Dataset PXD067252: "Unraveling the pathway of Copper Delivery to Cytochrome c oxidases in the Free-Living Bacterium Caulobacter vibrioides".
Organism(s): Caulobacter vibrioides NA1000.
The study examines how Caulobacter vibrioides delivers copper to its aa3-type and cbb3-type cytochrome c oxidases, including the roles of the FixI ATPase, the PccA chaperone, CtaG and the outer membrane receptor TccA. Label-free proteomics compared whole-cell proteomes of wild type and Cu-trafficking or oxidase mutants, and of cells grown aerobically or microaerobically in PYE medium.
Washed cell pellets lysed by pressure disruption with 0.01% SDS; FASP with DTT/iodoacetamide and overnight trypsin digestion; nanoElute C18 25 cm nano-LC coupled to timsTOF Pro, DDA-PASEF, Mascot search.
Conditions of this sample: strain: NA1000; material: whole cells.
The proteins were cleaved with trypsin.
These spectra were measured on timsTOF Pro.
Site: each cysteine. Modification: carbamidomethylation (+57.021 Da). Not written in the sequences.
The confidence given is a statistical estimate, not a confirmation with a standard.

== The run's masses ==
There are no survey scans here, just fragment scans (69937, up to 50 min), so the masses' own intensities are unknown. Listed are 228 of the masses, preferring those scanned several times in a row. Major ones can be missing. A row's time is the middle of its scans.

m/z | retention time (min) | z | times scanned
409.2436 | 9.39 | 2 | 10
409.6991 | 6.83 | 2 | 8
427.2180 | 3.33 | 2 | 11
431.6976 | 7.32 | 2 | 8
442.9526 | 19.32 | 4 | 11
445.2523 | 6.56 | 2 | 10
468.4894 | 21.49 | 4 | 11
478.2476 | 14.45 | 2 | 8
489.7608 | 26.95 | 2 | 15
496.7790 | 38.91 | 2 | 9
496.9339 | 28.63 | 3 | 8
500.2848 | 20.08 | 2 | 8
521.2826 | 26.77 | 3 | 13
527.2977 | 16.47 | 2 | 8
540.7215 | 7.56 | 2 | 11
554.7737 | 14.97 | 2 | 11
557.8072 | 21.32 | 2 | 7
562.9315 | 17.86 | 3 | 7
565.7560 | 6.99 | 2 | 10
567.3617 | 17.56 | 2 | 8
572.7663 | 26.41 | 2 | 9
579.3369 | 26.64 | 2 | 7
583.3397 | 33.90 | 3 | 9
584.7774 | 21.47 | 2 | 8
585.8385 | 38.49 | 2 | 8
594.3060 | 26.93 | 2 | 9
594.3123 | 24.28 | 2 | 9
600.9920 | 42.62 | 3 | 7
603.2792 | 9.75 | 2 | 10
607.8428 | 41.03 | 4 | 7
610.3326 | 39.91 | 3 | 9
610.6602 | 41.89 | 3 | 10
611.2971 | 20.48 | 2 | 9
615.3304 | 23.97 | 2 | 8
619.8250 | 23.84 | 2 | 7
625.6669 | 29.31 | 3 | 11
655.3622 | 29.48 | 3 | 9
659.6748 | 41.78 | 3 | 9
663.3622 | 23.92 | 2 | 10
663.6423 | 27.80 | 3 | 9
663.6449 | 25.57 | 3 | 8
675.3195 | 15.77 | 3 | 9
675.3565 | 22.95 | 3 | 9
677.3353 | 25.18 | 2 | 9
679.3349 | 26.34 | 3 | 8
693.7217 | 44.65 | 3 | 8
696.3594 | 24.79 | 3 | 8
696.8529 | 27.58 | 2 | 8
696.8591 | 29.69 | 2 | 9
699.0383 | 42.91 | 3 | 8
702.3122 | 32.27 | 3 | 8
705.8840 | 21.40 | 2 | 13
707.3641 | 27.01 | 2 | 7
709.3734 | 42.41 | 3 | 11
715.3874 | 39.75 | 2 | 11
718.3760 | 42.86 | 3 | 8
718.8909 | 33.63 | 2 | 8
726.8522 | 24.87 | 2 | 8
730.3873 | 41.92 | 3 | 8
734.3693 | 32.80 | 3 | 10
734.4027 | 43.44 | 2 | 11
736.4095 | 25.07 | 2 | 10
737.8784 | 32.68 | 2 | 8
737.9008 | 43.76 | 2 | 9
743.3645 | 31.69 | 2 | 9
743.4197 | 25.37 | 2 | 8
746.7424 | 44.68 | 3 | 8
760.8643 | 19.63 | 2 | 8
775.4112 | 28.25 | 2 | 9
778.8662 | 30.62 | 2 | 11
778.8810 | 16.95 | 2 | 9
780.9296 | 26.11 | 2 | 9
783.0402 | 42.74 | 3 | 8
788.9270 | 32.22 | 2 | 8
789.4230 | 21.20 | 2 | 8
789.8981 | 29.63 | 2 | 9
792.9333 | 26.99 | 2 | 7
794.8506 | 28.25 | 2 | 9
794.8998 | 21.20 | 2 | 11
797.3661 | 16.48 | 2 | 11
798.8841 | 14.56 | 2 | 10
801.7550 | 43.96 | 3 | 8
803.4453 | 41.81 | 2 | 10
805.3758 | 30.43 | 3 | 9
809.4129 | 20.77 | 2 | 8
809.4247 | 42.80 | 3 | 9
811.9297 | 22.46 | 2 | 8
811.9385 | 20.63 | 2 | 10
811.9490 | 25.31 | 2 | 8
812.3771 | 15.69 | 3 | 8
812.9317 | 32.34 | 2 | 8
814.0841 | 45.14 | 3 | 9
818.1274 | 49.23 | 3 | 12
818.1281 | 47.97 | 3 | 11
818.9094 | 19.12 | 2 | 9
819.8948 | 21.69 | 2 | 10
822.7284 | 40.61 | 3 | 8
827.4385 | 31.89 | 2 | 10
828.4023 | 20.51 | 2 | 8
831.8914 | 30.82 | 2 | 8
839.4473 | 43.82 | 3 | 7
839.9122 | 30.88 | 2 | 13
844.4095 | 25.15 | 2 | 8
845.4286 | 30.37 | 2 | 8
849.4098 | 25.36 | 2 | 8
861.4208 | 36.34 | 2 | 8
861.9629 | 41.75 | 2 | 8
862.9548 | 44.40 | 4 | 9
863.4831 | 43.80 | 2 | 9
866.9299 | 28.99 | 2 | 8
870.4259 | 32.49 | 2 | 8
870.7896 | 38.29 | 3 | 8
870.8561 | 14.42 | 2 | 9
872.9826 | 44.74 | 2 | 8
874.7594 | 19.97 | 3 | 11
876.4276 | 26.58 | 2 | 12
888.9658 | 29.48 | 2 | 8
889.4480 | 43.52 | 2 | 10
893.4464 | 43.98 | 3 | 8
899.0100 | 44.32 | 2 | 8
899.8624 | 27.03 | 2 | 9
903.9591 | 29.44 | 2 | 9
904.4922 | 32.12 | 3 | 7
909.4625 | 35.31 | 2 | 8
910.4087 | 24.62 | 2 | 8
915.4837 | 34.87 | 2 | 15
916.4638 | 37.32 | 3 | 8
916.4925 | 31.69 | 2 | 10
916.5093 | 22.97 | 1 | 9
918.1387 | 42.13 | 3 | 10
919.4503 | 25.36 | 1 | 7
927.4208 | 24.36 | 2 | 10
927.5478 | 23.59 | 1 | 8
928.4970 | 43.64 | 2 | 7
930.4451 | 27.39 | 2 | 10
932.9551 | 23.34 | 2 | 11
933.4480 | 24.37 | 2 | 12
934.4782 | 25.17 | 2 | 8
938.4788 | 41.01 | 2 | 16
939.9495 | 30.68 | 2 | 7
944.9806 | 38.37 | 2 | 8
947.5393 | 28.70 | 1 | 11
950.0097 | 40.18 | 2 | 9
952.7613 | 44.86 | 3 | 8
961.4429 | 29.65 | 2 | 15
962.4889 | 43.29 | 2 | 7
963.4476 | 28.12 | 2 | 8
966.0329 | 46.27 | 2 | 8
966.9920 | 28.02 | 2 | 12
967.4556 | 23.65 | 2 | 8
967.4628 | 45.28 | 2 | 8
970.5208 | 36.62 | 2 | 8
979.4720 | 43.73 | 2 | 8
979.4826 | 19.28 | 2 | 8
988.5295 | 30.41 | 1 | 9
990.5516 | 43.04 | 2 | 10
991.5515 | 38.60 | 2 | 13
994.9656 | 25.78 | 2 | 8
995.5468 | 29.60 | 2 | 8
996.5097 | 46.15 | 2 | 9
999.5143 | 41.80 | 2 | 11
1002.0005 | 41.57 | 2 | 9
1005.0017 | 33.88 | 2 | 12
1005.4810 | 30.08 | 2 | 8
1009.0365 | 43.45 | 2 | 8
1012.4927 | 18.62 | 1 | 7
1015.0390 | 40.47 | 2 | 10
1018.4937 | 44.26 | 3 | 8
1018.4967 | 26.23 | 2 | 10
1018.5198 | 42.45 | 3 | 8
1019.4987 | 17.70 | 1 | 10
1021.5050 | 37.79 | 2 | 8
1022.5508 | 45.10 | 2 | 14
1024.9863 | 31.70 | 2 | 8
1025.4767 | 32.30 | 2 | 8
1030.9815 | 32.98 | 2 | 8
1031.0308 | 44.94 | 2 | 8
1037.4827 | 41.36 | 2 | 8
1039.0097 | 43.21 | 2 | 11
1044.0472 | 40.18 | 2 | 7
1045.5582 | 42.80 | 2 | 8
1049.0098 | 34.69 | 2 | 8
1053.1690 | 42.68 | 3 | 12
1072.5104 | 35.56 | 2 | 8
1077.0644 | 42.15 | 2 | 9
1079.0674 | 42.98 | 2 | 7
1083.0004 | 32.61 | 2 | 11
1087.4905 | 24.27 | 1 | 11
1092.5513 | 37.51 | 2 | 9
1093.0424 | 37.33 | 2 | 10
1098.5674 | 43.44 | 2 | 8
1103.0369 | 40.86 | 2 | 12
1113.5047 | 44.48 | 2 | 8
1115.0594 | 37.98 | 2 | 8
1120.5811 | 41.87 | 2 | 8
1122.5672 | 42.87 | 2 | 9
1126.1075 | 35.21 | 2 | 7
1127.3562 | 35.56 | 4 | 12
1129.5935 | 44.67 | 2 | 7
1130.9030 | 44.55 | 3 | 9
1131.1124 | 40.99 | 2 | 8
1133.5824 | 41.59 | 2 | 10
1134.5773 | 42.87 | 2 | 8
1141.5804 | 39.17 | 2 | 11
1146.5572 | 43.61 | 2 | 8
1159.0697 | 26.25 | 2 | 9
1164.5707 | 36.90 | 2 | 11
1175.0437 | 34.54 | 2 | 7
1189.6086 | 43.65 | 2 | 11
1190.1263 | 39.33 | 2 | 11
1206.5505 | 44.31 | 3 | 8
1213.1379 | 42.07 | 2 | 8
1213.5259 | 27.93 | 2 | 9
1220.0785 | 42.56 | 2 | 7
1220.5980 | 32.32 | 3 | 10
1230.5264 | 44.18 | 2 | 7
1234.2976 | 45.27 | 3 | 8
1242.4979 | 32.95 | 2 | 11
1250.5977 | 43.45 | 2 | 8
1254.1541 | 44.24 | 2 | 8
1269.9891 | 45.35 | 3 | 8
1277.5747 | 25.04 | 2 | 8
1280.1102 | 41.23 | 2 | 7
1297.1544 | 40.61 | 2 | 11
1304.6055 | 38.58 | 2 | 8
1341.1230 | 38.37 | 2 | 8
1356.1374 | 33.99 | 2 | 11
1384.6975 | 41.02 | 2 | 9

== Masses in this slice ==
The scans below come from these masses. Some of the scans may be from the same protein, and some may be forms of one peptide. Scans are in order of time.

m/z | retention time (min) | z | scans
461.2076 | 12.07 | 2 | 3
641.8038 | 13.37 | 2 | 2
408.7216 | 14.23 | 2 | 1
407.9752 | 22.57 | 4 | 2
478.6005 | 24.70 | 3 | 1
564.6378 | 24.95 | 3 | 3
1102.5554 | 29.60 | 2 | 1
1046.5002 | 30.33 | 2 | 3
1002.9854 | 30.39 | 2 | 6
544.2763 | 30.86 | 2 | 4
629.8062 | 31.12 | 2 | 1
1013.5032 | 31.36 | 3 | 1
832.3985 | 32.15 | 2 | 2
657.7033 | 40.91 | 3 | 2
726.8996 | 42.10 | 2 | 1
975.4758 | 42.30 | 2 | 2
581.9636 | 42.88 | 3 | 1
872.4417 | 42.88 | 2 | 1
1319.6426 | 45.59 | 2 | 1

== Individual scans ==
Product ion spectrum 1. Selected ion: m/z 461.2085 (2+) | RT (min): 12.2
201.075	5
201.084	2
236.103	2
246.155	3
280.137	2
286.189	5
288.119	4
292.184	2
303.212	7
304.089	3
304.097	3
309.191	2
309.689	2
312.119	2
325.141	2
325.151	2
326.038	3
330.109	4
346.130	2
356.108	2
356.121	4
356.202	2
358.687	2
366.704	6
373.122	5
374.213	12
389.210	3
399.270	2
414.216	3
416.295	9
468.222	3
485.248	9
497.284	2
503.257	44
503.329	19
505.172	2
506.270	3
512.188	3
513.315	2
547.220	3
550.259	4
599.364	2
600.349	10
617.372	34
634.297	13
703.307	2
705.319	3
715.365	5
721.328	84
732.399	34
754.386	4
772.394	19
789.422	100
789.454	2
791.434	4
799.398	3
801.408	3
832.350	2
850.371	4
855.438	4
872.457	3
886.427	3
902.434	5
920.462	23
Best candidate: AESMEQAR (confident)
Source protein: UDP-N-acetylglucosamine--N-acetylmuramyl-(pentapeptide) pyrophosphoryl-undecaprenol N-acetylglucosamine transferase (murG, B8H091)
Identified fragments: [(721.328, "y(6)"), (503.257, "y(4)"), (634.297, "y(5)"), (374.213, "y(3)"), (485.248, "y(4)-H2O"), (850.371, "y(7)"), (288.119, "b(3)"), (246.155, "y(2)"), (201.084, "b(2)"), (356.202, "y(3)-H2O")]
Likely also present: MGDNSIKR, 2+, precursor 460.73. Ions: y(2) 303.212, b(3) 304.097, y(3) 416.295, y(4) 503.329, b(5) 505.172, y(5) 617.372, y(6) 732.399, y(7) 789.422

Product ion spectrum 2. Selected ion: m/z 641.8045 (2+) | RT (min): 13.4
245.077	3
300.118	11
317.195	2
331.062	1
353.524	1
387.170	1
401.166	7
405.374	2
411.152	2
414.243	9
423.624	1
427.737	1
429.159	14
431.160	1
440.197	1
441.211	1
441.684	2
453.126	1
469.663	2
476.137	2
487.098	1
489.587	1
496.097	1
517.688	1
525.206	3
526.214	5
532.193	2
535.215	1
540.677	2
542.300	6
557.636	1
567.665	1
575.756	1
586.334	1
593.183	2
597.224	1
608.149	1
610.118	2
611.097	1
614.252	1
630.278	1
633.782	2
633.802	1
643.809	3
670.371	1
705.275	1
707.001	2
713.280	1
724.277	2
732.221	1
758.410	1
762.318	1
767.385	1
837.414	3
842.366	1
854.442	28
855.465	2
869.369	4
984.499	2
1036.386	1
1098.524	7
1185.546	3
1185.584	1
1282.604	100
Best candidate: PSDEPSQQPAAR (confident)
Source protein: Magnesium and cobalt efflux protein CorC (corC, A0A0H3C4D4)
Identified fragments: [(1282.604, "precursor"), (854.442, "y(8)"), (429.159, "b(4)"), (300.118, "b(3)"), (414.243, "y(4)"), (1098.524, "y(10)"), (401.166, "a(4)"), (542.300, "y(5)"), (526.214, "b(5)"), (869.369, "b(8)"), (1185.546, "y(11)"), (837.414, "y(8)-NH3"), (724.277, "b(7)-NH3"), (411.152, "b(4)-H2O"), (317.195, "y(3)"), (670.371, "y(6)"), (441.211, "internal PSQQ")]

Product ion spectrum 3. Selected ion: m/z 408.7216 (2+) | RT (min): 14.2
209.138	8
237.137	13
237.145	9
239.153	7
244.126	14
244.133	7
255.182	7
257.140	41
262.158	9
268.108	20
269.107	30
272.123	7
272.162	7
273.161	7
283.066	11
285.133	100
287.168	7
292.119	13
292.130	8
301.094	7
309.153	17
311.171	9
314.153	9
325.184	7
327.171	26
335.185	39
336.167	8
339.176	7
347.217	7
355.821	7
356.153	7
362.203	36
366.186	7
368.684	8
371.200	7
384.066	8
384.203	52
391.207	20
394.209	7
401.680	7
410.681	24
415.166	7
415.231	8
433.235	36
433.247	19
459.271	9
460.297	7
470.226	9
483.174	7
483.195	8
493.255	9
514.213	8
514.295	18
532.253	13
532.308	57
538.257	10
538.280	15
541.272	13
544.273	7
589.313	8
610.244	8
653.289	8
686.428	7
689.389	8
Best candidate: FHVATNK (probable)
Source protein: Lipoprotein (CCNA_01534, A0A0H3C865)
Identified fragments: [(285.133, "b(2)"), (532.308, "y(5)"), (384.203, "b(3)"), (257.140, "a(2)"), (335.185, "y(6)++"), (362.203, "y(3)"), (433.235, "y(4)"), (514.295, "y(5)-H2O"), (538.280, "b(5)-H2O"), (244.126, "y(2)-NH3"), (415.231, "y(4)-H2O"), (272.162, "internal VAT"), (366.186, "b(3)-H2O")]

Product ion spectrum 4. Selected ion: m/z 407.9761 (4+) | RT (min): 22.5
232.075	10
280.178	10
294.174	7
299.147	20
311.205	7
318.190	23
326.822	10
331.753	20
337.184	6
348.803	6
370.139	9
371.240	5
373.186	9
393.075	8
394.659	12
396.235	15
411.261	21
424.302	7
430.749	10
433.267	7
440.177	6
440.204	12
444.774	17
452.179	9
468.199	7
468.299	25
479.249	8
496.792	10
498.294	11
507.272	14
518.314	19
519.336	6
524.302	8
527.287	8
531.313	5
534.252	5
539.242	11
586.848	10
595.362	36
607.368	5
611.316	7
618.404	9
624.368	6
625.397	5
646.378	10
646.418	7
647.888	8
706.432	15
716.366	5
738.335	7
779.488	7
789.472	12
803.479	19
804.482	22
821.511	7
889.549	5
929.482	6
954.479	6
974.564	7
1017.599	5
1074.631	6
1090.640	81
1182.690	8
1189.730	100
Best candidate: ACAHVVGNPVRPPVR (probable)
Source protein: UDP-N-acetylglucosamine--N-acetylmuramyl-(pentapeptide) pyrophosphoryl-undecaprenol N-acetylglucosamine transferase (murG, B8H091)
Identified fragments: [(1189.730, "y(11)"), (1090.640, "y(10)"), (595.362, "y(11)++"), (468.299, "y(4)"), (803.479, "y(7)-NH3"), (706.432, "y(6)-NH3"), (539.242, "b(5)"), (232.075, "b(2)"), (586.848, "y(11)-NH3++"), (974.564, "y(9)-NH3"), (440.177, "b(4)"), (607.368, "y(5)-NH3"), (371.240, "y(3)")]

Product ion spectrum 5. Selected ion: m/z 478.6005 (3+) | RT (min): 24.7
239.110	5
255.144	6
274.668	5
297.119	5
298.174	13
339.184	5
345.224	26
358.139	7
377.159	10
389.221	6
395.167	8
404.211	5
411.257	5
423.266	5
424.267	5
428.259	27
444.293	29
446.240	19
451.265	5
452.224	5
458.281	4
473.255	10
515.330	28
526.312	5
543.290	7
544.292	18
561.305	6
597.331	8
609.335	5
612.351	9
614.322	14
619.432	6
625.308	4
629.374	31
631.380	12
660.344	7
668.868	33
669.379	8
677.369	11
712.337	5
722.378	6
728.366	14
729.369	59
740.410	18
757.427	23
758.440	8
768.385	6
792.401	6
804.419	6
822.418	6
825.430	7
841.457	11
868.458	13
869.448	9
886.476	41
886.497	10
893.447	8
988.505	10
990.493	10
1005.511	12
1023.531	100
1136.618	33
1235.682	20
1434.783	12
Best candidate: PTVIHEQNAVLGR (confident)
Source protein: UDP-N-acetylglucosamine--N-acetylmuramyl-(pentapeptide) pyrophosphoryl-undecaprenol N-acetylglucosamine transferase (murG, B8H091)
Identified fragments: [(1023.531, "y(9)"), (886.476, "y(8)"), (1136.618, "y(10)"), (668.868, "y(12)++"), (629.374, "y(6)"), (444.293, "y(4)"), (515.330, "y(5)"), (345.224, "y(3)"), (757.427, "y(7)"), (1235.682, "y(11)"), (740.410, "y(7)-NH3"), (868.458, "y(8)-H2O"), (298.174, "b(3)"), (1005.511, "y(9)-H2O"), (677.369, "b(6)"), (377.159, "internal HEQ-H2O"), (990.493, "b(9)"), (869.448, "y(8)-NH3"), (612.351, "y(6)-NH3"), (395.167, "internal HEQ"), (411.257, "b(4)"), (451.265, "internal TVIH"), (609.335, "y(11)-H2O++"), (339.184, "b(6)++"), (274.668, "b(5)++")]

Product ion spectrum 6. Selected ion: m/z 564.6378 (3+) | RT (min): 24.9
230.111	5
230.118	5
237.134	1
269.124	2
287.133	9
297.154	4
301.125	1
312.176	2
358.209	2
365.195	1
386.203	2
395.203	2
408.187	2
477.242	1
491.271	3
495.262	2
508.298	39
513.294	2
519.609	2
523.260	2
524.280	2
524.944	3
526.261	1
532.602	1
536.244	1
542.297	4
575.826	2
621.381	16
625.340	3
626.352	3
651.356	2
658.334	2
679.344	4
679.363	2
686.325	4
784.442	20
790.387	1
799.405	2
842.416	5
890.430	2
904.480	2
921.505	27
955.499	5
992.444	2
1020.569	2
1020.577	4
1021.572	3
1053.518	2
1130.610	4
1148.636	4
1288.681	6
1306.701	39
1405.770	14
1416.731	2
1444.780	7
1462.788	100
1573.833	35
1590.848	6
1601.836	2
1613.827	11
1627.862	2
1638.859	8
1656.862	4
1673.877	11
Best candidate: TQGVGTQVHYIPVHR (confident)
Source protein: WecE-family cell wall biogenesis enzyme (CCNA_00234, A0A0H3C5G4)
Identified fragments: [(1462.788, "y(13)"), (508.298, "y(4)"), (1306.701, "y(11)"), (1573.833, "y(14)-NH3"), (921.505, "y(7)"), (784.442, "y(6)"), (621.381, "y(5)"), (1405.770, "y(12)"), (287.133, "b(3)"), (1444.780, "y(13)-H2O"), (1288.681, "y(11)-H2O"), (1590.848, "y(14)"), (230.111, "b(2)"), (1020.577, "y(8)"), (1148.636, "y(9)"), (625.340, "y(10)++"), (491.271, "y(4)-NH3"), (1021.572, "y(8) isotope"), (386.203, "b(4)"), (904.480, "y(7)-NH3"), (312.176, "y(2)"), (269.124, "b(3)-H2O"), (1053.518, "b(10)-H2O"), (358.209, "a(4)"), (526.261, "b(6)-H2O"), (365.195, "internal QVH"), (237.134, "internal VH")]

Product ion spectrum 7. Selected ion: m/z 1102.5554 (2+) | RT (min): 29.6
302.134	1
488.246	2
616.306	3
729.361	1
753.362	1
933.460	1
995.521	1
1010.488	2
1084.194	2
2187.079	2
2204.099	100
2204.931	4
Best candidate: AIGQGDVSPVAGASAAVHGAPTDR (possible)
Source protein: DUF4136 domain-containing protein (CCNA_03437, A0A0H3CCA5), if the peptide is right
Identified fragments: [(2204.099, "precursor"), (616.306, "y(6)"), (488.246, "y(4)"), (1010.488, "y(22)++"), (753.362, "y(7)"), (995.521, "b(11)")]

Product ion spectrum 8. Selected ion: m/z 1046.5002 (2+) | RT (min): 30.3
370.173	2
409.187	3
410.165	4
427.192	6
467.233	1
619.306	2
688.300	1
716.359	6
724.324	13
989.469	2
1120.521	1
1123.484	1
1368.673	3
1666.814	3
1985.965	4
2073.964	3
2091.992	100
Best candidate: GGPSQPAEPALDGAQPDIERS (probable)
Source protein: Magnesium and cobalt efflux protein CorC (corC, A0A0H3C4D4)
Identified fragments: [(2091.992, "precursor"), (724.324, "b(8)"), (716.359, "y(6)"), (427.192, "b(5)"), (410.165, "b(5)-NH3"), (1368.673, "y(13)"), (409.187, "b(5)-H2O"), (989.469, "y(19)++"), (619.306, "y(5)"), (370.173, "internal GPSQ"), (1120.521, "b(12)")]

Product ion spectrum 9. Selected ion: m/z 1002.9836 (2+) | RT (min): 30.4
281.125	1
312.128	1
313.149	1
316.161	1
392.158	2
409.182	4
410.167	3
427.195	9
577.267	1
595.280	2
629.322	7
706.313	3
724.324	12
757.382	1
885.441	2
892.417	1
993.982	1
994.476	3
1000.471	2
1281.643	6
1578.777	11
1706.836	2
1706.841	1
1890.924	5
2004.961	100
Compared with scan 8, the neutral mass is about 87.03 Da lighter. Recurring here: that scan's b(5) and b(8). Moved by the same mass: that scan's y(6) to 629.322 (y(5) here), y(13) to 1281.643 (y(12) here).
Best candidate: GGPSQPAEPALDGAQPDIER (confident)
Source protein: Magnesium and cobalt efflux protein CorC (corC, A0A0H3C4D4)
Identified fragments: [(2004.961, "precursor"), (724.324, "b(8)"), (1578.777, "y(15)"), (427.195, "b(5)"), (629.322, "y(5)"), (1281.643, "y(12)"), (1890.924, "y(18)"), (409.182, "b(5)-H2O"), (410.167, "b(5)-NH3"), (706.313, "b(8)-H2O"), (994.476, "precursor-NH3++"), (1000.471, "y(9)"), (885.441, "y(8)"), (1706.836, "y(16)"), (595.280, "b(7)"), (993.982, "precursor-H2O++"), (281.125, "b(4)-H2O"), (577.267, "b(7)-H2O"), (892.417, "b(10)"), (757.382, "y(6)"), (313.149, "internal PSQ")]

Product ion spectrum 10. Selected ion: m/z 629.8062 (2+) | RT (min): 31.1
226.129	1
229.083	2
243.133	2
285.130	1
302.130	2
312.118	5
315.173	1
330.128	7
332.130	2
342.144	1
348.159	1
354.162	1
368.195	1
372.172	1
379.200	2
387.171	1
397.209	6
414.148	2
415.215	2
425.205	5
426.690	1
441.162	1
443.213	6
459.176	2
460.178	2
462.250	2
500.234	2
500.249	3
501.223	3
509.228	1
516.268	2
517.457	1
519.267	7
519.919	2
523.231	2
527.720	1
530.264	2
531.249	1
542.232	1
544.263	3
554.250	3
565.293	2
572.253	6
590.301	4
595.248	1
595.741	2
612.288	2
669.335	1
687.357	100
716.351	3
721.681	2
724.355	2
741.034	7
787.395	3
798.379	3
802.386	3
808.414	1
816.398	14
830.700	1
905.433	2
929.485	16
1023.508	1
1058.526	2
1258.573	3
Best candidate: EAELEPAGWTR (confident)
Source protein: Methyltransferase (CCNA_00554, A0A0H3C5R0)
Identified fragments: [(687.357, "y(6)"), (929.485, "y(8)"), (816.398, "y(7)"), (519.267, "y(4)"), (330.128, "b(3)"), (572.253, "b(5)"), (443.213, "b(4)"), (312.118, "b(3)-H2O"), (425.205, "b(4)-H2O"), (590.301, "y(5)"), (554.250, "b(5)-H2O"), (798.379, "y(7)-H2O"), (544.263, "a(5)"), (1058.526, "y(9)"), (243.133, "internal EL"), (462.250, "y(3)"), (415.215, "a(4)"), (565.293, "y(10)++"), (302.130, "a(3)"), (669.335, "y(6)-H2O")]

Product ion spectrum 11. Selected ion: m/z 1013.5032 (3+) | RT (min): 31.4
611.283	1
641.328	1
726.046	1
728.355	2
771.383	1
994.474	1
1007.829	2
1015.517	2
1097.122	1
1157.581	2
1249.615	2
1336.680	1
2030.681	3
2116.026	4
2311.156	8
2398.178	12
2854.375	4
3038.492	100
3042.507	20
Best candidate: AIGQGDVSPVAGASAAVHGAPTDRTDEAYVR (possible)
Source protein: DUF4136 domain-containing protein (CCNA_03437, A0A0H3CCA5), if the peptide is right
Identified fragments: [(3038.492, "precursor"), (2398.178, "y(24)"), (2311.156, "y(23)"), (2854.375, "y(29)"), (728.355, "b(8)"), (1015.517, "b(23)++"), (1007.829, "precursor-NH3+++"), (641.328, "b(7)")]

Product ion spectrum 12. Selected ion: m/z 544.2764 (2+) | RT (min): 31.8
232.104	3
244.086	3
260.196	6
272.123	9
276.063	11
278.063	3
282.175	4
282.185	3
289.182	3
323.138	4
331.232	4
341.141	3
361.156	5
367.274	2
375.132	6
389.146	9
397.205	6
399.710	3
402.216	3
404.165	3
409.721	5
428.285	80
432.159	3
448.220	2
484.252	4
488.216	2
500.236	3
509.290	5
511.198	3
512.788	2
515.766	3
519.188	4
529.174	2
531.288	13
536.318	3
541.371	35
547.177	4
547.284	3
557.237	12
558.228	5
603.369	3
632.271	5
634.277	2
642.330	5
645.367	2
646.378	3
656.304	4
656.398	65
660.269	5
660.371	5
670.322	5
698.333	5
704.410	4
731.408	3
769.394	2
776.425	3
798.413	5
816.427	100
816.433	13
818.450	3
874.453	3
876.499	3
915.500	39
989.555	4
Best candidate: GDVCDLPALK (likely); alternatively GDVCDLPAIK (unlikely)
Mass alone cannot separate the I and L versions.
Source protein: WecE-family cell wall biogenesis enzyme (CCNA_00234, A0A0H3C5G4)
Identified fragments, taking the likeliest candidate: [(816.427, "y(7)"), (428.285, "y(4)"), (656.398, "y(6)"), (915.500, "y(8)"), (541.371, "y(5)"), (276.063, "internal CD"), (389.146, "internal CDL"), (272.123, "b(3)"), (260.196, "y(2)"), (397.205, "internal DLPA"), (375.132, "internal DVC"), (798.413, "y(7)-H2O"), (660.269, "b(6)"), (632.271, "a(6)"), (519.188, "a(5)"), (547.177, "b(5)"), (331.232, "y(3)"), (399.710, "y(7)-H2O++"), (515.766, "y(9)++"), (432.159, "b(4)"), (529.174, "b(5)-H2O"), (488.216, "internal VCDL")]

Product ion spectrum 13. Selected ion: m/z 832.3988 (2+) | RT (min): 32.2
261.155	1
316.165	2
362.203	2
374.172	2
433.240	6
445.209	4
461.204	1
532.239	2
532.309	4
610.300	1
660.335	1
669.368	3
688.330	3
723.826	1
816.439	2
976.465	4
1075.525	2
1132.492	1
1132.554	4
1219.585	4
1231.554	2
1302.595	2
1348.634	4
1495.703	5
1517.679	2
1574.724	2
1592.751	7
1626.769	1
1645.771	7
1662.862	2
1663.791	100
Compared with scan 3, this peptide measures about 847.35 Da heavier. Recurring here: that scan's y(3), y(4) and y(5). Moved by the same mass: scan 3's b(2) to 1132.492 (b(10) here), b(3) to 1231.554 (b(11) here).
Best candidate: APFESGVCFHVATNK (confident)
Source protein: Lipoprotein (CCNA_01534, A0A0H3C865)
Identified fragments: [(1663.791, "precursor"), (1592.751, "y(14)"), (433.240, "y(4)"), (1495.703, "y(13)"), (976.465, "y(8)"), (445.209, "b(4)"), (532.309, "y(5)"), (1132.554, "y(10)"), (1348.634, "y(12)"), (1219.585, "y(11)"), (688.330, "b(7)"), (669.368, "y(6)"), (374.172, "internal PFE"), (532.239, "b(5)"), (816.439, "y(7)"), (1574.724, "y(14)-H2O"), (362.203, "y(3)"), (1302.595, "b(12)"), (1075.525, "y(9)"), (1517.679, "b(14)"), (1231.554, "b(11)"), (316.165, "b(3)"), (1132.492, "b(10)"), (610.300, "y(11)++"), (461.204, "internal PFES"), (261.155, "y(2)"), (660.335, "a(7)")]

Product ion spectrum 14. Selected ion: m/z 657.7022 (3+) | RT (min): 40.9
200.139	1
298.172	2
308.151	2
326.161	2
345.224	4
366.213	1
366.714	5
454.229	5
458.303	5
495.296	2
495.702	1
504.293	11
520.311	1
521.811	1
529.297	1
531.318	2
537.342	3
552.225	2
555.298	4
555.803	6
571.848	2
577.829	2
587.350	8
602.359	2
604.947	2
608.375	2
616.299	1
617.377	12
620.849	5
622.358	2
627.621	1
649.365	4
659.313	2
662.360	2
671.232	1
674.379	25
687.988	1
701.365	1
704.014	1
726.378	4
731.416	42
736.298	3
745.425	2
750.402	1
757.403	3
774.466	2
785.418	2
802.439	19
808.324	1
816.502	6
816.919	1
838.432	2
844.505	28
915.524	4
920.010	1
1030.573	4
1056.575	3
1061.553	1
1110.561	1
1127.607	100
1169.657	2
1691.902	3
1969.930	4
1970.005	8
Best candidate: VHAPVLNIPDIQSEIVAR (confident)
Source protein: Histidine utilization repressor (CCNA_01013, A0A0H3C748)
Identified fragments: [(1127.607, "y(10)"), (731.416, "b(7)"), (844.505, "b(8)"), (674.379, "y(6)"), (802.439, "y(7)"), (617.377, "b(6)"), (504.293, "b(5)"), (587.350, "y(5)"), (816.502, "a(8)"), (620.849, "y(11)++"), (454.229, "internal PDIQ"), (458.303, "y(4)"), (649.365, "b(12)++"), (345.224, "y(3)"), (915.524, "y(8)"), (555.298, "y(10)-H2O++"), (757.403, "b(14)++"), (537.342, "internal PVLNI"), (1056.575, "b(10)"), (785.418, "y(7)-NH3"), (1169.657, "b(11)"), (1110.561, "y(10)-NH3"), (366.213, "b(7)++")]

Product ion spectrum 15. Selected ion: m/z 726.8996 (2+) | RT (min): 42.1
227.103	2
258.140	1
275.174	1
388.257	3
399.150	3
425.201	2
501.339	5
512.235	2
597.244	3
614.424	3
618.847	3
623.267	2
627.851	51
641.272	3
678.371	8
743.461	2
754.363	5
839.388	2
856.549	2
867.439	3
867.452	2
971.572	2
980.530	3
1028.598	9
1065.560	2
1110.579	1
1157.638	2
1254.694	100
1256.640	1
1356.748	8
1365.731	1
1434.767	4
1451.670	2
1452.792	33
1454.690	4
Best candidate: PTPEGDLEILLQK (probable)
Identified fragments: [(1254.694, "y(11)"), (627.851, "y(11)++"), (1452.792, "precursor"), (1028.598, "y(9)"), (678.371, "y(12)++"), (501.339, "y(4)"), (614.424, "y(5)"), (399.150, "internal PEGD"), (388.257, "y(3)"), (597.244, "b(6)"), (618.847, "y(11)-H2O++"), (425.201, "b(4)"), (743.461, "y(6)"), (1157.638, "y(10)"), (971.572, "y(8)"), (839.388, "b(8)"), (1065.560, "b(10)"), (227.103, "internal PE"), (512.235, "internal PEGDL"), (856.549, "y(7)"), (275.174, "y(2)"), (258.140, "y(2)-NH3")]

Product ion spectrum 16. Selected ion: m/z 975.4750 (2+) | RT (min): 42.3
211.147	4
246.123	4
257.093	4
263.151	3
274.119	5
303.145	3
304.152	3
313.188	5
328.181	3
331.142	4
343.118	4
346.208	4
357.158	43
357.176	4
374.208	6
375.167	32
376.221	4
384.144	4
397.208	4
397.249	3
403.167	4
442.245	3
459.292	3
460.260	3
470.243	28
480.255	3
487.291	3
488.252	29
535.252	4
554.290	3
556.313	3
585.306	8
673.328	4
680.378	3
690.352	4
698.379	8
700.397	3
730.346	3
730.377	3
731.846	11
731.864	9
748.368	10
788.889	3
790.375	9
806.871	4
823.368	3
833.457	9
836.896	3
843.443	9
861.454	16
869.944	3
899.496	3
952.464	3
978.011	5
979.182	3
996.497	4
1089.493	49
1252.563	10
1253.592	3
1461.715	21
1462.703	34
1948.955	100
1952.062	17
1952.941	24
Best candidate: CLTLPLYPAMTNGDVER (probable)
Source protein: WecE-family cell wall biogenesis enzyme (CCNA_00234, A0A0H3C5G4)
Identified fragments: [(1089.493, "y(10)"), (357.158, "b(3)-H2O"), (1462.703, "y(13)"), (375.167, "b(3)"), (488.252, "b(4)"), (470.243, "b(4)-H2O"), (861.454, "b(7)"), (731.846, "y(13)++"), (1252.563, "y(11)"), (833.457, "a(7)"), (843.443, "b(7)-H2O"), (790.375, "y(7)"), (585.306, "b(5)"), (698.379, "b(6)"), (374.208, "internal PLY"), (274.119, "b(2)"), (246.123, "a(2)"), (680.378, "b(6)-H2O"), (460.260, "a(4)"), (487.291, "internal LPLY")]

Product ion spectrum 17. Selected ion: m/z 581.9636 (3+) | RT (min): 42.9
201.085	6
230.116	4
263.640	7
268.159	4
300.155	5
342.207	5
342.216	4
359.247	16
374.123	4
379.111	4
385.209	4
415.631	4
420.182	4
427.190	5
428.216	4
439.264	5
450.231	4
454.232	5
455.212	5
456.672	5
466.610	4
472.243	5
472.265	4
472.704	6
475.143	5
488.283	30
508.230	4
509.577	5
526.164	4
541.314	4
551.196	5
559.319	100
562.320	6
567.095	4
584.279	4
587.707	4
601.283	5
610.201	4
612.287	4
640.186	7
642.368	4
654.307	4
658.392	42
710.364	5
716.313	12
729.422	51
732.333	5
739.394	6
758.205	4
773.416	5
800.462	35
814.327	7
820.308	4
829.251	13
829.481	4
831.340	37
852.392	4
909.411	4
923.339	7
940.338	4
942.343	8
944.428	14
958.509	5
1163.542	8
Best candidate: QTIEEDDIAAVAEALR (confident)
Source protein: WecE-family cell wall biogenesis enzyme (CCNA_00234, A0A0H3C5G4)
Identified fragments: [(559.319, "y(5)"), (729.422, "y(7)"), (658.392, "y(6)"), (831.340, "b(7)"), (800.462, "y(8)"), (488.283, "y(4)"), (944.428, "b(8)"), (716.313, "b(6)"), (601.283, "b(5)"), (300.155, "internal DIA"), (472.243, "b(4)"), (455.212, "b(4)-NH3"), (454.232, "b(4)-H2O"), (342.216, "y(3)-NH3"), (385.209, "internal AEAL"), (541.314, "y(5)-H2O"), (230.116, "b(2)"), (374.123, "internal EED")]

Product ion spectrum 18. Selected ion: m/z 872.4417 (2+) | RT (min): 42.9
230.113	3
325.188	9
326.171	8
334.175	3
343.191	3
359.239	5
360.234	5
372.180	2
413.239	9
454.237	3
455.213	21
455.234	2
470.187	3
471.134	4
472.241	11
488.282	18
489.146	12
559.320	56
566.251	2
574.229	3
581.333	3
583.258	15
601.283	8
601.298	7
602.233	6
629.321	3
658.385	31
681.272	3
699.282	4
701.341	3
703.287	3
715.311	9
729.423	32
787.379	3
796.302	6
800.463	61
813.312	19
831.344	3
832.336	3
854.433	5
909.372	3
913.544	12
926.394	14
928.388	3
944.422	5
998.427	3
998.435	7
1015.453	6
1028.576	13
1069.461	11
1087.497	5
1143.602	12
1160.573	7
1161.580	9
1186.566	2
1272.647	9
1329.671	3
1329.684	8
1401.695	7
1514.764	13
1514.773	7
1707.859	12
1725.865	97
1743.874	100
The same neutral mass as scan 17, at another charge and at about the same time. Recurring here: that scan's b(5), b(7), b(8), y(4), y(5), y(6), y(7) and y(8).
Best candidate: QTIEEDDIAAVAEALR (confident)
Source protein: WecE-family cell wall biogenesis enzyme (CCNA_00234, A0A0H3C5G4)
Identified fragments: [(1743.874, "precursor"), (800.463, "y(8)"), (559.320, "y(5)"), (729.423, "y(7)"), (658.385, "y(6)"), (455.213, "b(4)-NH3"), (813.312, "b(7)-H2O"), (488.282, "y(4)"), (926.394, "b(8)-H2O"), (1028.576, "y(10)"), (913.544, "y(9)"), (1143.602, "y(11)"), (489.146, "internal EEDD"), (472.241, "b(4)"), (1069.461, "b(10)-NH3"), (1272.647, "y(12)"), (325.188, "b(3)-H2O"), (326.171, "b(3)-NH3"), (601.283, "b(5)"), (998.435, "b(9)-NH3"), (1514.773, "y(14)"), (1401.695, "y(13)"), (1015.453, "b(9)"), (944.422, "b(8)"), (359.239, "y(3)"), (699.282, "b(6)-NH3"), (230.113, "b(2)"), (343.191, "b(3)"), (454.237, "b(4)-H2O"), (701.341, "y(13)++"), (831.344, "b(7)"), (372.180, "internal IEE")]

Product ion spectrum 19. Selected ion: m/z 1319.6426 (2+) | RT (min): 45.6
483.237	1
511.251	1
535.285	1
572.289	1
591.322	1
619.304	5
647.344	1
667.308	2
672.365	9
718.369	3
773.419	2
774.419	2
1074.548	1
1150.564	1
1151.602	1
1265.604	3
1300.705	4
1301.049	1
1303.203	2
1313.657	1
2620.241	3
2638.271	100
Best candidate: YVGAEVVFADVDPDSGLMTPDTLAR (probable)
Source protein: WecE-family cell wall biogenesis enzyme (CCNA_00234, A0A0H3C5G4)
Identified fragments: [(672.365, "y(6)"), (619.304, "b(6)"), (718.369, "b(7)"), (1265.604, "b(12)"), (773.419, "y(7)"), (1150.564, "b(11)"), (1074.548, "y(10)")]

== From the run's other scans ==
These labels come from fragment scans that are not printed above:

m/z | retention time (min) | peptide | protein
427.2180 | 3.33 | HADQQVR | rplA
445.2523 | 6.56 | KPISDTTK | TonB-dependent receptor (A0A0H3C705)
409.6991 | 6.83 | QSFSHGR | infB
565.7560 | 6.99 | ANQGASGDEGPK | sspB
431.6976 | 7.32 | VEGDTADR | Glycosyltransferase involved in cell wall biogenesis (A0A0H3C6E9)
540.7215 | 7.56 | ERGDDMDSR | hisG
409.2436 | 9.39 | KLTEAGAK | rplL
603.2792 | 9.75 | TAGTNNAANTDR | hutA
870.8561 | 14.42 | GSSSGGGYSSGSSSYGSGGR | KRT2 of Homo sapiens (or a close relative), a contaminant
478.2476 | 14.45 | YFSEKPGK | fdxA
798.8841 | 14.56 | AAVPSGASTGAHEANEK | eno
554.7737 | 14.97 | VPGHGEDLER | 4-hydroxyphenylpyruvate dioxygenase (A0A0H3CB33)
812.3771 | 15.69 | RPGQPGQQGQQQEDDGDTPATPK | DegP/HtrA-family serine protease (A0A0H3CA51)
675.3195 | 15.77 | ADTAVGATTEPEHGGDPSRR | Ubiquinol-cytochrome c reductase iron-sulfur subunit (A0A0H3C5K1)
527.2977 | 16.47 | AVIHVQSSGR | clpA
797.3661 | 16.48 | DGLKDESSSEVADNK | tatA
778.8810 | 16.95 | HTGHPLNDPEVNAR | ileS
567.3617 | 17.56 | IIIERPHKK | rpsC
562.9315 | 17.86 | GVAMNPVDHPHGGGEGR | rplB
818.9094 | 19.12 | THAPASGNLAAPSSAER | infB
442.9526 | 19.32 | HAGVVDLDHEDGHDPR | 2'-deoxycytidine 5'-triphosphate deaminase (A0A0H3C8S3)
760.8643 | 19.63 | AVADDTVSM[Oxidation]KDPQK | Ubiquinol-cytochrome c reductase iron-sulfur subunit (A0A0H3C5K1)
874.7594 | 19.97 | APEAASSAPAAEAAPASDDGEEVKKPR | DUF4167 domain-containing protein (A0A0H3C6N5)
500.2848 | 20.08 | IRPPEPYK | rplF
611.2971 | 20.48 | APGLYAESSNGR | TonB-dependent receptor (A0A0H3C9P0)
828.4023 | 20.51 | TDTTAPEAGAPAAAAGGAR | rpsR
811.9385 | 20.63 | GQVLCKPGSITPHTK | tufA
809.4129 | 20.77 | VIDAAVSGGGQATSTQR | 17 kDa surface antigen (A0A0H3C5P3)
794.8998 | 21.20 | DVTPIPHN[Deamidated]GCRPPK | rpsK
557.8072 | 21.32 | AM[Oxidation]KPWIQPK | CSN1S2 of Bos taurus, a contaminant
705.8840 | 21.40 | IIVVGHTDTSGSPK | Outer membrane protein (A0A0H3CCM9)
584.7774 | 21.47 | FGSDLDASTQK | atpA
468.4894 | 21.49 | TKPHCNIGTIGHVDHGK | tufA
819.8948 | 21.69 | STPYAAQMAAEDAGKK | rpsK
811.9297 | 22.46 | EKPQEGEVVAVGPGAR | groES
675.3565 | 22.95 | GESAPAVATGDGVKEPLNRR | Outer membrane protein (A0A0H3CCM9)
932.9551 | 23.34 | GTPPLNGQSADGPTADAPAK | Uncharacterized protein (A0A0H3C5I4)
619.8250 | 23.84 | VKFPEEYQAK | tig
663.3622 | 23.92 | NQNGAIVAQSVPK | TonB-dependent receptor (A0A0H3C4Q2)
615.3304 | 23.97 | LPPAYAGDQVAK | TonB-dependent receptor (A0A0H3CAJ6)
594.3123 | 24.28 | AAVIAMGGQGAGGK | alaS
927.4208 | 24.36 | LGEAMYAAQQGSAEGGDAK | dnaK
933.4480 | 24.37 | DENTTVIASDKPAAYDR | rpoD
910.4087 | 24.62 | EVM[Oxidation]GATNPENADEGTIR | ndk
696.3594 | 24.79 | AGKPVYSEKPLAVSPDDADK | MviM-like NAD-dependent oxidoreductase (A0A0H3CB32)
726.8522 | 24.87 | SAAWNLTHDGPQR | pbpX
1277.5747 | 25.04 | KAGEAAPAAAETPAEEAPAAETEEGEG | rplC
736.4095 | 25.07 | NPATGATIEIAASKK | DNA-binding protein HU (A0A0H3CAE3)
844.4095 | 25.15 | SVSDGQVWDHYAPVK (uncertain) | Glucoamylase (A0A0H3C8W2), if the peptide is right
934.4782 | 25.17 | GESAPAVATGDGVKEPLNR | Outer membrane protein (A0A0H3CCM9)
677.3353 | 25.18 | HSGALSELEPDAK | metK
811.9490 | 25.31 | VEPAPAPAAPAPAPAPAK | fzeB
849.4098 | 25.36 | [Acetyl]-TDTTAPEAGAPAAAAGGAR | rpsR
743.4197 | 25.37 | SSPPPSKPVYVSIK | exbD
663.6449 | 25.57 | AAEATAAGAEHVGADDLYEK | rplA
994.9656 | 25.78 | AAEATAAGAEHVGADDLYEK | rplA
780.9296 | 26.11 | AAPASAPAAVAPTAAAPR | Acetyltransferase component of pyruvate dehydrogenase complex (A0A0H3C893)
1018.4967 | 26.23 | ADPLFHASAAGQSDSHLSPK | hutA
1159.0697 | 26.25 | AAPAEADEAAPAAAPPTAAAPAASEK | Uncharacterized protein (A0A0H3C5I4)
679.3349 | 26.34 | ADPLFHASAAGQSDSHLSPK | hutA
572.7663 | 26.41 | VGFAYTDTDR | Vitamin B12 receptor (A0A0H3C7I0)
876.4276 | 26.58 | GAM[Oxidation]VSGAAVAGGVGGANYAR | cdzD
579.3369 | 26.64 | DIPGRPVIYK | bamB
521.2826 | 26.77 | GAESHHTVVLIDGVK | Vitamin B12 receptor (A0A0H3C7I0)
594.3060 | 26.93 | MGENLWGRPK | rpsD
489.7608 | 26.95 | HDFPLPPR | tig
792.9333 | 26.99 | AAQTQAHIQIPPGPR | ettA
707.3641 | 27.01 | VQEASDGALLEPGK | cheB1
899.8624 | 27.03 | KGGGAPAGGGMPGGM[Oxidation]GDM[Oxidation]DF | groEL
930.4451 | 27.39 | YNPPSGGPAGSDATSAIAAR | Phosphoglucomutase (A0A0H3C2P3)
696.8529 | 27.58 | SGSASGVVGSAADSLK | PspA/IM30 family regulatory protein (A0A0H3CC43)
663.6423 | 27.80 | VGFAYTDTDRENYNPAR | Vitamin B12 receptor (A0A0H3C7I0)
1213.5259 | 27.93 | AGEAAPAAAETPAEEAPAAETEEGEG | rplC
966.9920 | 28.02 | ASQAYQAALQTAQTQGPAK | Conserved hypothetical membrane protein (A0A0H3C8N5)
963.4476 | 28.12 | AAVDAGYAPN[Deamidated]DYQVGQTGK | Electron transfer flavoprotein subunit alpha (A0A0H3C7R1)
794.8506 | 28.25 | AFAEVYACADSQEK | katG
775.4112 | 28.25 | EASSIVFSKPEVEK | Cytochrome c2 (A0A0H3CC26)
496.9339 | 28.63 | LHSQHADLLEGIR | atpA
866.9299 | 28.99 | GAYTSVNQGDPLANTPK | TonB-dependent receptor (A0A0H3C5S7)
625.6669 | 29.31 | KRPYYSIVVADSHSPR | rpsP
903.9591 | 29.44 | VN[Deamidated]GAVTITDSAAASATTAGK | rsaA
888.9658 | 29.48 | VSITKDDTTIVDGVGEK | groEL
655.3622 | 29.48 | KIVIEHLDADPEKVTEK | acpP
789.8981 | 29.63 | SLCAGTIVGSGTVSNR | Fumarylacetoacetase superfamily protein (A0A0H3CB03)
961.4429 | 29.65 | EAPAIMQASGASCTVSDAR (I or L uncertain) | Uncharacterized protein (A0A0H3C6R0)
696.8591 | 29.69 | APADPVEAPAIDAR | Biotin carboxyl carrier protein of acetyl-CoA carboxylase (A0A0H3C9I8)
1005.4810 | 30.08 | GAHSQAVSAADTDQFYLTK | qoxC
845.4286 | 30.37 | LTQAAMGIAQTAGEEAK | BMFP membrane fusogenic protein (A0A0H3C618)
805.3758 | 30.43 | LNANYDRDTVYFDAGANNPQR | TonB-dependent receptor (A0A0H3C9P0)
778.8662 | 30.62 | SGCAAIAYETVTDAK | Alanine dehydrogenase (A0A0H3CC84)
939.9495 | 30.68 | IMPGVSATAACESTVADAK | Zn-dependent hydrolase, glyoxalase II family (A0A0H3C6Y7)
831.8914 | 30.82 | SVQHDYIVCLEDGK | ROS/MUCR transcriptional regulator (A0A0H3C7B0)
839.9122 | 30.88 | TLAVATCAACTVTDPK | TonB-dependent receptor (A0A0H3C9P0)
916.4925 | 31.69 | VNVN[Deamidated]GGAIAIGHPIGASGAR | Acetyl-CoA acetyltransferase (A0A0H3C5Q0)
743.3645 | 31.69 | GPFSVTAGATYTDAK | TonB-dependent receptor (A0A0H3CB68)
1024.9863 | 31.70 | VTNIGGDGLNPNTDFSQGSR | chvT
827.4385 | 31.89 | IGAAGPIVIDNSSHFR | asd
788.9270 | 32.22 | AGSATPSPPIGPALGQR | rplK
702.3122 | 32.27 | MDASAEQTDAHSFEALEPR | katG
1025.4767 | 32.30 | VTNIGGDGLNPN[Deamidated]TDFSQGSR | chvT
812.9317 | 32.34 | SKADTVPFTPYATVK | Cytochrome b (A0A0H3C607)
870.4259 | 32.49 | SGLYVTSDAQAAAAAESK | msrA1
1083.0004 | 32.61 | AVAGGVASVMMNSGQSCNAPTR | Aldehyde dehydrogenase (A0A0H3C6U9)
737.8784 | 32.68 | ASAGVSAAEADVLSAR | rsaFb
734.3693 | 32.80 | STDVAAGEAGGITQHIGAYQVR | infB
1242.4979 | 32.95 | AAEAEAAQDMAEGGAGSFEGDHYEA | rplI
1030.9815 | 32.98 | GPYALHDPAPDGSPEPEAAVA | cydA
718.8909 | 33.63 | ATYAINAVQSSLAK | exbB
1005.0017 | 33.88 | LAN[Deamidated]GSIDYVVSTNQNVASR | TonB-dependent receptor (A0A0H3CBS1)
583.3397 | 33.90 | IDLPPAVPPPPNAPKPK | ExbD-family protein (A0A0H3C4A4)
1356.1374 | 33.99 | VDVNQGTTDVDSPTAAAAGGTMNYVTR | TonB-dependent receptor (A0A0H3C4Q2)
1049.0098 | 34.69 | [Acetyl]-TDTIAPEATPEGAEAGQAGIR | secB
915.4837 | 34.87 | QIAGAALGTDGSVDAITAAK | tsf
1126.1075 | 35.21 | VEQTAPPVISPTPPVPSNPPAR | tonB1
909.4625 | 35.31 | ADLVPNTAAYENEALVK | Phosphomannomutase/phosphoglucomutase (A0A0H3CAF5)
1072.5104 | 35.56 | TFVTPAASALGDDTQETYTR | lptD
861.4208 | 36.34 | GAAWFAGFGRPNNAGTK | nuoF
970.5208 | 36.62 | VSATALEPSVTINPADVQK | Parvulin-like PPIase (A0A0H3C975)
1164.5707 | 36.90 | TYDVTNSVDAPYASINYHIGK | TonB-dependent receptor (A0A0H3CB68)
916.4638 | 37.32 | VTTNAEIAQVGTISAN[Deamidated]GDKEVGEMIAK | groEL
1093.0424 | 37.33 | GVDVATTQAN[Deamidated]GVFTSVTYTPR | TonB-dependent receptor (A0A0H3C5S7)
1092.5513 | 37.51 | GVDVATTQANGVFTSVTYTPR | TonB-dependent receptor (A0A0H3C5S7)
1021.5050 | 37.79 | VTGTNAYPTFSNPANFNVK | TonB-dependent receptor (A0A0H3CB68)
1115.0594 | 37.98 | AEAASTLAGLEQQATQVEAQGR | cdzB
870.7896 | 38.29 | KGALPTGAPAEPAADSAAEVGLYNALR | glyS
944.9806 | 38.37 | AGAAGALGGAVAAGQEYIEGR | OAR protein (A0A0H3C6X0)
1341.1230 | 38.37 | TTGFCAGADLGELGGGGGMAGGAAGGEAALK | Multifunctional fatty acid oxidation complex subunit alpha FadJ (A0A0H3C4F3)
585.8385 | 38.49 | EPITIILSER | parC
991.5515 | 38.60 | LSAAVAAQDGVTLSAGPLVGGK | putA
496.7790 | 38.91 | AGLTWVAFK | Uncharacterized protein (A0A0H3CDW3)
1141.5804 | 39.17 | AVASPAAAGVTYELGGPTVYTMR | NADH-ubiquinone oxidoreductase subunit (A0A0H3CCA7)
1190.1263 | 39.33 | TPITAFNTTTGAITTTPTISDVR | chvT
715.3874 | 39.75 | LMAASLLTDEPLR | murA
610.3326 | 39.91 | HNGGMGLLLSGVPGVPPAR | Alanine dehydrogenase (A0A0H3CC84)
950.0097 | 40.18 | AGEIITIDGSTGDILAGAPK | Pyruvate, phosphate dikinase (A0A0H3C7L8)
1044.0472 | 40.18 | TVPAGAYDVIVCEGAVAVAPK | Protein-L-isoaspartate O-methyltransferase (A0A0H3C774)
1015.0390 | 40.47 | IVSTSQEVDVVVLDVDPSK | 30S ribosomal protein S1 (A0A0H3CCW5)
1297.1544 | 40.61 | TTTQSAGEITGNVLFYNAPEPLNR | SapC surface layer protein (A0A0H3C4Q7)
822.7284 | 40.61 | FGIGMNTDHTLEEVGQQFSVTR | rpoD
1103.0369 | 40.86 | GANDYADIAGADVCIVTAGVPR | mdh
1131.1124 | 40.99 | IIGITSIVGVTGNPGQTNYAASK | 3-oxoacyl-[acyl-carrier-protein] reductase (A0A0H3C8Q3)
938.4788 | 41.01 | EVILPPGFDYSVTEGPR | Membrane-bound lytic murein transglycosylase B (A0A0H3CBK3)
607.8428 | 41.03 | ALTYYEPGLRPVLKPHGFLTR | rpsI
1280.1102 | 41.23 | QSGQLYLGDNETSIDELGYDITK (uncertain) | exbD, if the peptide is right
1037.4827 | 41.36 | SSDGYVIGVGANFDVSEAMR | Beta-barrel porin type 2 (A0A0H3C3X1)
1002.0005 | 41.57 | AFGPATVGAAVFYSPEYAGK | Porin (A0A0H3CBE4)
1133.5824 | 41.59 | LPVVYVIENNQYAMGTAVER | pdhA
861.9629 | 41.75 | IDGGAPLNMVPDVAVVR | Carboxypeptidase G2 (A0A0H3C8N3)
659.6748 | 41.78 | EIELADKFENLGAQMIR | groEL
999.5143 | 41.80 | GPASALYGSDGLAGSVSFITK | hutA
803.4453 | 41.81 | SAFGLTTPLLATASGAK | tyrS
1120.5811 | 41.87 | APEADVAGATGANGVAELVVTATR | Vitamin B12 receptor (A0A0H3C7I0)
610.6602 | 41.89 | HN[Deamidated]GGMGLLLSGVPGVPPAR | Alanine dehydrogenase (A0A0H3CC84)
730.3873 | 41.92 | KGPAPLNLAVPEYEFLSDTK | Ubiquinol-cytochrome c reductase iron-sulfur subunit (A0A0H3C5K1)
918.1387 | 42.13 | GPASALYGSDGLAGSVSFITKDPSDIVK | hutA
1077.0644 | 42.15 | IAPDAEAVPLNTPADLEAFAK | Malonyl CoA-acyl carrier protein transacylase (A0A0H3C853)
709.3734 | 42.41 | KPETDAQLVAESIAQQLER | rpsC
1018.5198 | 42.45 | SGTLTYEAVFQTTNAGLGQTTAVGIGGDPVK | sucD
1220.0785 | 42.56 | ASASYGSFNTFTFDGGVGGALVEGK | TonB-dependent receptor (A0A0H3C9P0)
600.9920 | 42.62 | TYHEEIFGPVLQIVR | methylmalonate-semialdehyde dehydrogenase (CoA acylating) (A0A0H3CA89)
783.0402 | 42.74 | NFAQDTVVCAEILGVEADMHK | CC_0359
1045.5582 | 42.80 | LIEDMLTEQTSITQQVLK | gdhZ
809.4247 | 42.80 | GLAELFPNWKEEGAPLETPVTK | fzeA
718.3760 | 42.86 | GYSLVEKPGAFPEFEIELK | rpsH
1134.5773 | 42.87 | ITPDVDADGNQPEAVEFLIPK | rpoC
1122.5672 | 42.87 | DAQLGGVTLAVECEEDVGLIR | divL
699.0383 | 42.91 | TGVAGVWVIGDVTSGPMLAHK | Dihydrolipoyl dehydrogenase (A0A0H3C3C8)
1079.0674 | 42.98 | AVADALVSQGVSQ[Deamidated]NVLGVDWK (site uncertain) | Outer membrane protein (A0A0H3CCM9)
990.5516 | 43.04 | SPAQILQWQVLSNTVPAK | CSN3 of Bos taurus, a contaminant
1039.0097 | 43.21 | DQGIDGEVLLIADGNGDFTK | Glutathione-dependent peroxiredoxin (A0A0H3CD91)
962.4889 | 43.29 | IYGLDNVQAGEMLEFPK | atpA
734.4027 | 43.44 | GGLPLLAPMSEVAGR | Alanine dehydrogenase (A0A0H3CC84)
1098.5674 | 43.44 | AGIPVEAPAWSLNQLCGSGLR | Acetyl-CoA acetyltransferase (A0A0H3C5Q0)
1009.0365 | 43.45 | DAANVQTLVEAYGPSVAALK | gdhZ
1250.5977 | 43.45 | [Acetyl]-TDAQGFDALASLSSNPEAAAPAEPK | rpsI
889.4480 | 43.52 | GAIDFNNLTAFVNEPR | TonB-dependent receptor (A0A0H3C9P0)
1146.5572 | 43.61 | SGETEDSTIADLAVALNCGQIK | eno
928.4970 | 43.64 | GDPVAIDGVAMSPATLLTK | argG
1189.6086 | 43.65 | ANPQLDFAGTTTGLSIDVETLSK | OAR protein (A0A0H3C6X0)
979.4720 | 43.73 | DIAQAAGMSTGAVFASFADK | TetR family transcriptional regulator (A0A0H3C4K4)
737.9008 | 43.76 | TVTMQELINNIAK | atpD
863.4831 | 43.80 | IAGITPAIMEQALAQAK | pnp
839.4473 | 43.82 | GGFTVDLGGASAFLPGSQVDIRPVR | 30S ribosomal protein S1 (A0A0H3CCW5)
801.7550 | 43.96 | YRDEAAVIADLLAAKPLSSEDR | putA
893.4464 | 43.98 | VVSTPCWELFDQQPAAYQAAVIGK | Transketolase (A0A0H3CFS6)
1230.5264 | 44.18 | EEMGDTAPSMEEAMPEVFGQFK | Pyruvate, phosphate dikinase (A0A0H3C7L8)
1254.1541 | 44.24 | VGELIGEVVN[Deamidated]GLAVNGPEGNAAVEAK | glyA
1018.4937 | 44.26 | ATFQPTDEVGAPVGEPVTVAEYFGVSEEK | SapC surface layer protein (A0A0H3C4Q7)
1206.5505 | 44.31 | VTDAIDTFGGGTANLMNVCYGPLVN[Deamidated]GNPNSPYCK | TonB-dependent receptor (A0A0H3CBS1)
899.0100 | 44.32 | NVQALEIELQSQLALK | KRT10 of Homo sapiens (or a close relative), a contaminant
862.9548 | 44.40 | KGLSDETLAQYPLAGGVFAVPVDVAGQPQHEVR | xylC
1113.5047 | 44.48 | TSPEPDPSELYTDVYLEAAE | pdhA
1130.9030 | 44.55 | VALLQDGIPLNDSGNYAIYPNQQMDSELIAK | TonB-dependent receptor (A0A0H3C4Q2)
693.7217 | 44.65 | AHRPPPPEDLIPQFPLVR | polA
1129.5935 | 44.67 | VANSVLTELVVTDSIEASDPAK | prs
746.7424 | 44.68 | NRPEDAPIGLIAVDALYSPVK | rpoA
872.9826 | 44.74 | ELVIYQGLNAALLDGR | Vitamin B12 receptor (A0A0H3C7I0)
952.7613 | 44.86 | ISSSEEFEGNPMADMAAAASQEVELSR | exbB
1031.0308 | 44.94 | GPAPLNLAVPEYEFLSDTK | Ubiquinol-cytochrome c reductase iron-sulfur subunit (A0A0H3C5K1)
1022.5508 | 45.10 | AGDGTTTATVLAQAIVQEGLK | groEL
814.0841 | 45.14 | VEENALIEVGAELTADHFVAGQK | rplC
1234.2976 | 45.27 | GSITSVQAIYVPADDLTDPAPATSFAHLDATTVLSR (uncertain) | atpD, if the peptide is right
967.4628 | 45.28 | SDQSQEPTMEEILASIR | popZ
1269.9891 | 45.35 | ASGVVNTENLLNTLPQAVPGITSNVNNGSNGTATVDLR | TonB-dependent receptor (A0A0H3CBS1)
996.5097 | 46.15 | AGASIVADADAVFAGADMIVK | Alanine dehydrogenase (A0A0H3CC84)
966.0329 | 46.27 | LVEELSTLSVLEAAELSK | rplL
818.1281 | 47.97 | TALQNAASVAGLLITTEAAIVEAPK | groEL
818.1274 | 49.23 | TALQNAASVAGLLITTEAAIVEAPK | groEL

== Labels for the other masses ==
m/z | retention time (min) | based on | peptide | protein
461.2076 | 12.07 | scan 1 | AESMEQAR | murG
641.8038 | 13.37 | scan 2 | PSDEPSQQPAAR | corC
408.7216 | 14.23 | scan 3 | FHVATNK | Lipoprotein (A0A0H3C865)
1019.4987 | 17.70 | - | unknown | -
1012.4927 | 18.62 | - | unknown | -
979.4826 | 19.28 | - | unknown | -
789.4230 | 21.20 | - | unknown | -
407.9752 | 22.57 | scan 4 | ACAHVVGNPVRPPVR | murG
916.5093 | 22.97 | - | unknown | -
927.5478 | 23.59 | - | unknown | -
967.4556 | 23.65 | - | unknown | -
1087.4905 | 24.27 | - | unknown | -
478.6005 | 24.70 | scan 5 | PTVIHEQNAVLGR | murG
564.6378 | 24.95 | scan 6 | TQGVGTQVHYIPVHR | WecE-family cell wall biogenesis enzyme (A0A0H3C5G4)
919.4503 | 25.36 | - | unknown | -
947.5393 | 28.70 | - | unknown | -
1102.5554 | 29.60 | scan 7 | AIGQGDVSPVAGASAAVHGAPTDR (uncertain) | DUF4136 domain-containing protein (A0A0H3CCA5), if the peptide is right
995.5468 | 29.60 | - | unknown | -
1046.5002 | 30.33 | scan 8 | GGPSQPAEPALDGAQPDIERS | corC
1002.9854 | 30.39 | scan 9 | GGPSQPAEPALDGAQPDIER | corC
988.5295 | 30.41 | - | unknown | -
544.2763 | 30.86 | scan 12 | GDVCDLPALK (I or L uncertain) | WecE-family cell wall biogenesis enzyme (A0A0H3C5G4)
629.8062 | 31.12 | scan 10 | EAELEPAGWTR | Methyltransferase (A0A0H3C5R0)
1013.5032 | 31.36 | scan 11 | AIGQGDVSPVAGASAAVHGAPTDRTDEAYVR (uncertain) | DUF4136 domain-containing protein (A0A0H3CCA5), if the peptide is right
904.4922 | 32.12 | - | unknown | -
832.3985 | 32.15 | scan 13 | APFESGVCFHVATNK | Lipoprotein (A0A0H3C865)
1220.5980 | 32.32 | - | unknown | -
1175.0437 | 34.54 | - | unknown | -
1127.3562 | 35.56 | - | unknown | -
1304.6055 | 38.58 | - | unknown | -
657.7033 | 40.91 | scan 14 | VHAPVLNIPDIQSEIVAR | Histidine utilization repressor (A0A0H3C748)
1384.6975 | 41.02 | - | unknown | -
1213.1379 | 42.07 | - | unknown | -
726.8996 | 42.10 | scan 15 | PTPEGDLEILLQK | -
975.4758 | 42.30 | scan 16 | CLTLPLYPAMTNGDVER | WecE-family cell wall biogenesis enzyme (A0A0H3C5G4)
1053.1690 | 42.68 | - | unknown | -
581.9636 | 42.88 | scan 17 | QTIEEDDIAAVAEALR | WecE-family cell wall biogenesis enzyme (A0A0H3C5G4)
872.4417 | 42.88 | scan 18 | QTIEEDDIAAVAEALR | WecE-family cell wall biogenesis enzyme (A0A0H3C5G4)
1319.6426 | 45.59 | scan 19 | YVGAEVVFADVDPDSGLMTPDTLAR | WecE-family cell wall biogenesis enzyme (A0A0H3C5G4)

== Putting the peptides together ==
- Scans 1, 4 and 5: 3 peptides of UDP-N-acetylglucosamine--N-acetylmuramyl-(pentapeptide) pyrophosphoryl-undecaprenol N-acetylglucosamine transferase (murG, B8H091). These scans cover residues 116-128, 156-170 and 225-232 of its 361 residues.
- Scans 2, 8 and 9: 3 peptides of Magnesium and cobalt efflux protein CorC (corC, A0A0H3C4D4). These scans cover residues 2-13 and 288-308 of its 308 residues.
- Scans 3 and 13: 2 peptides of Lipoprotein (CCNA_01534, A0A0H3C865). These scans cover residues 27-41 of its 132 residues.
- Scans 6, 12, 16, 17, 18 and 19: 5 peptides of WecE-family cell wall biogenesis enzyme (CCNA_00234, A0A0H3C5G4). These scans cover residues 11-26, 93-117, 137-146, 323-337 and 360-376 of its 386 residues.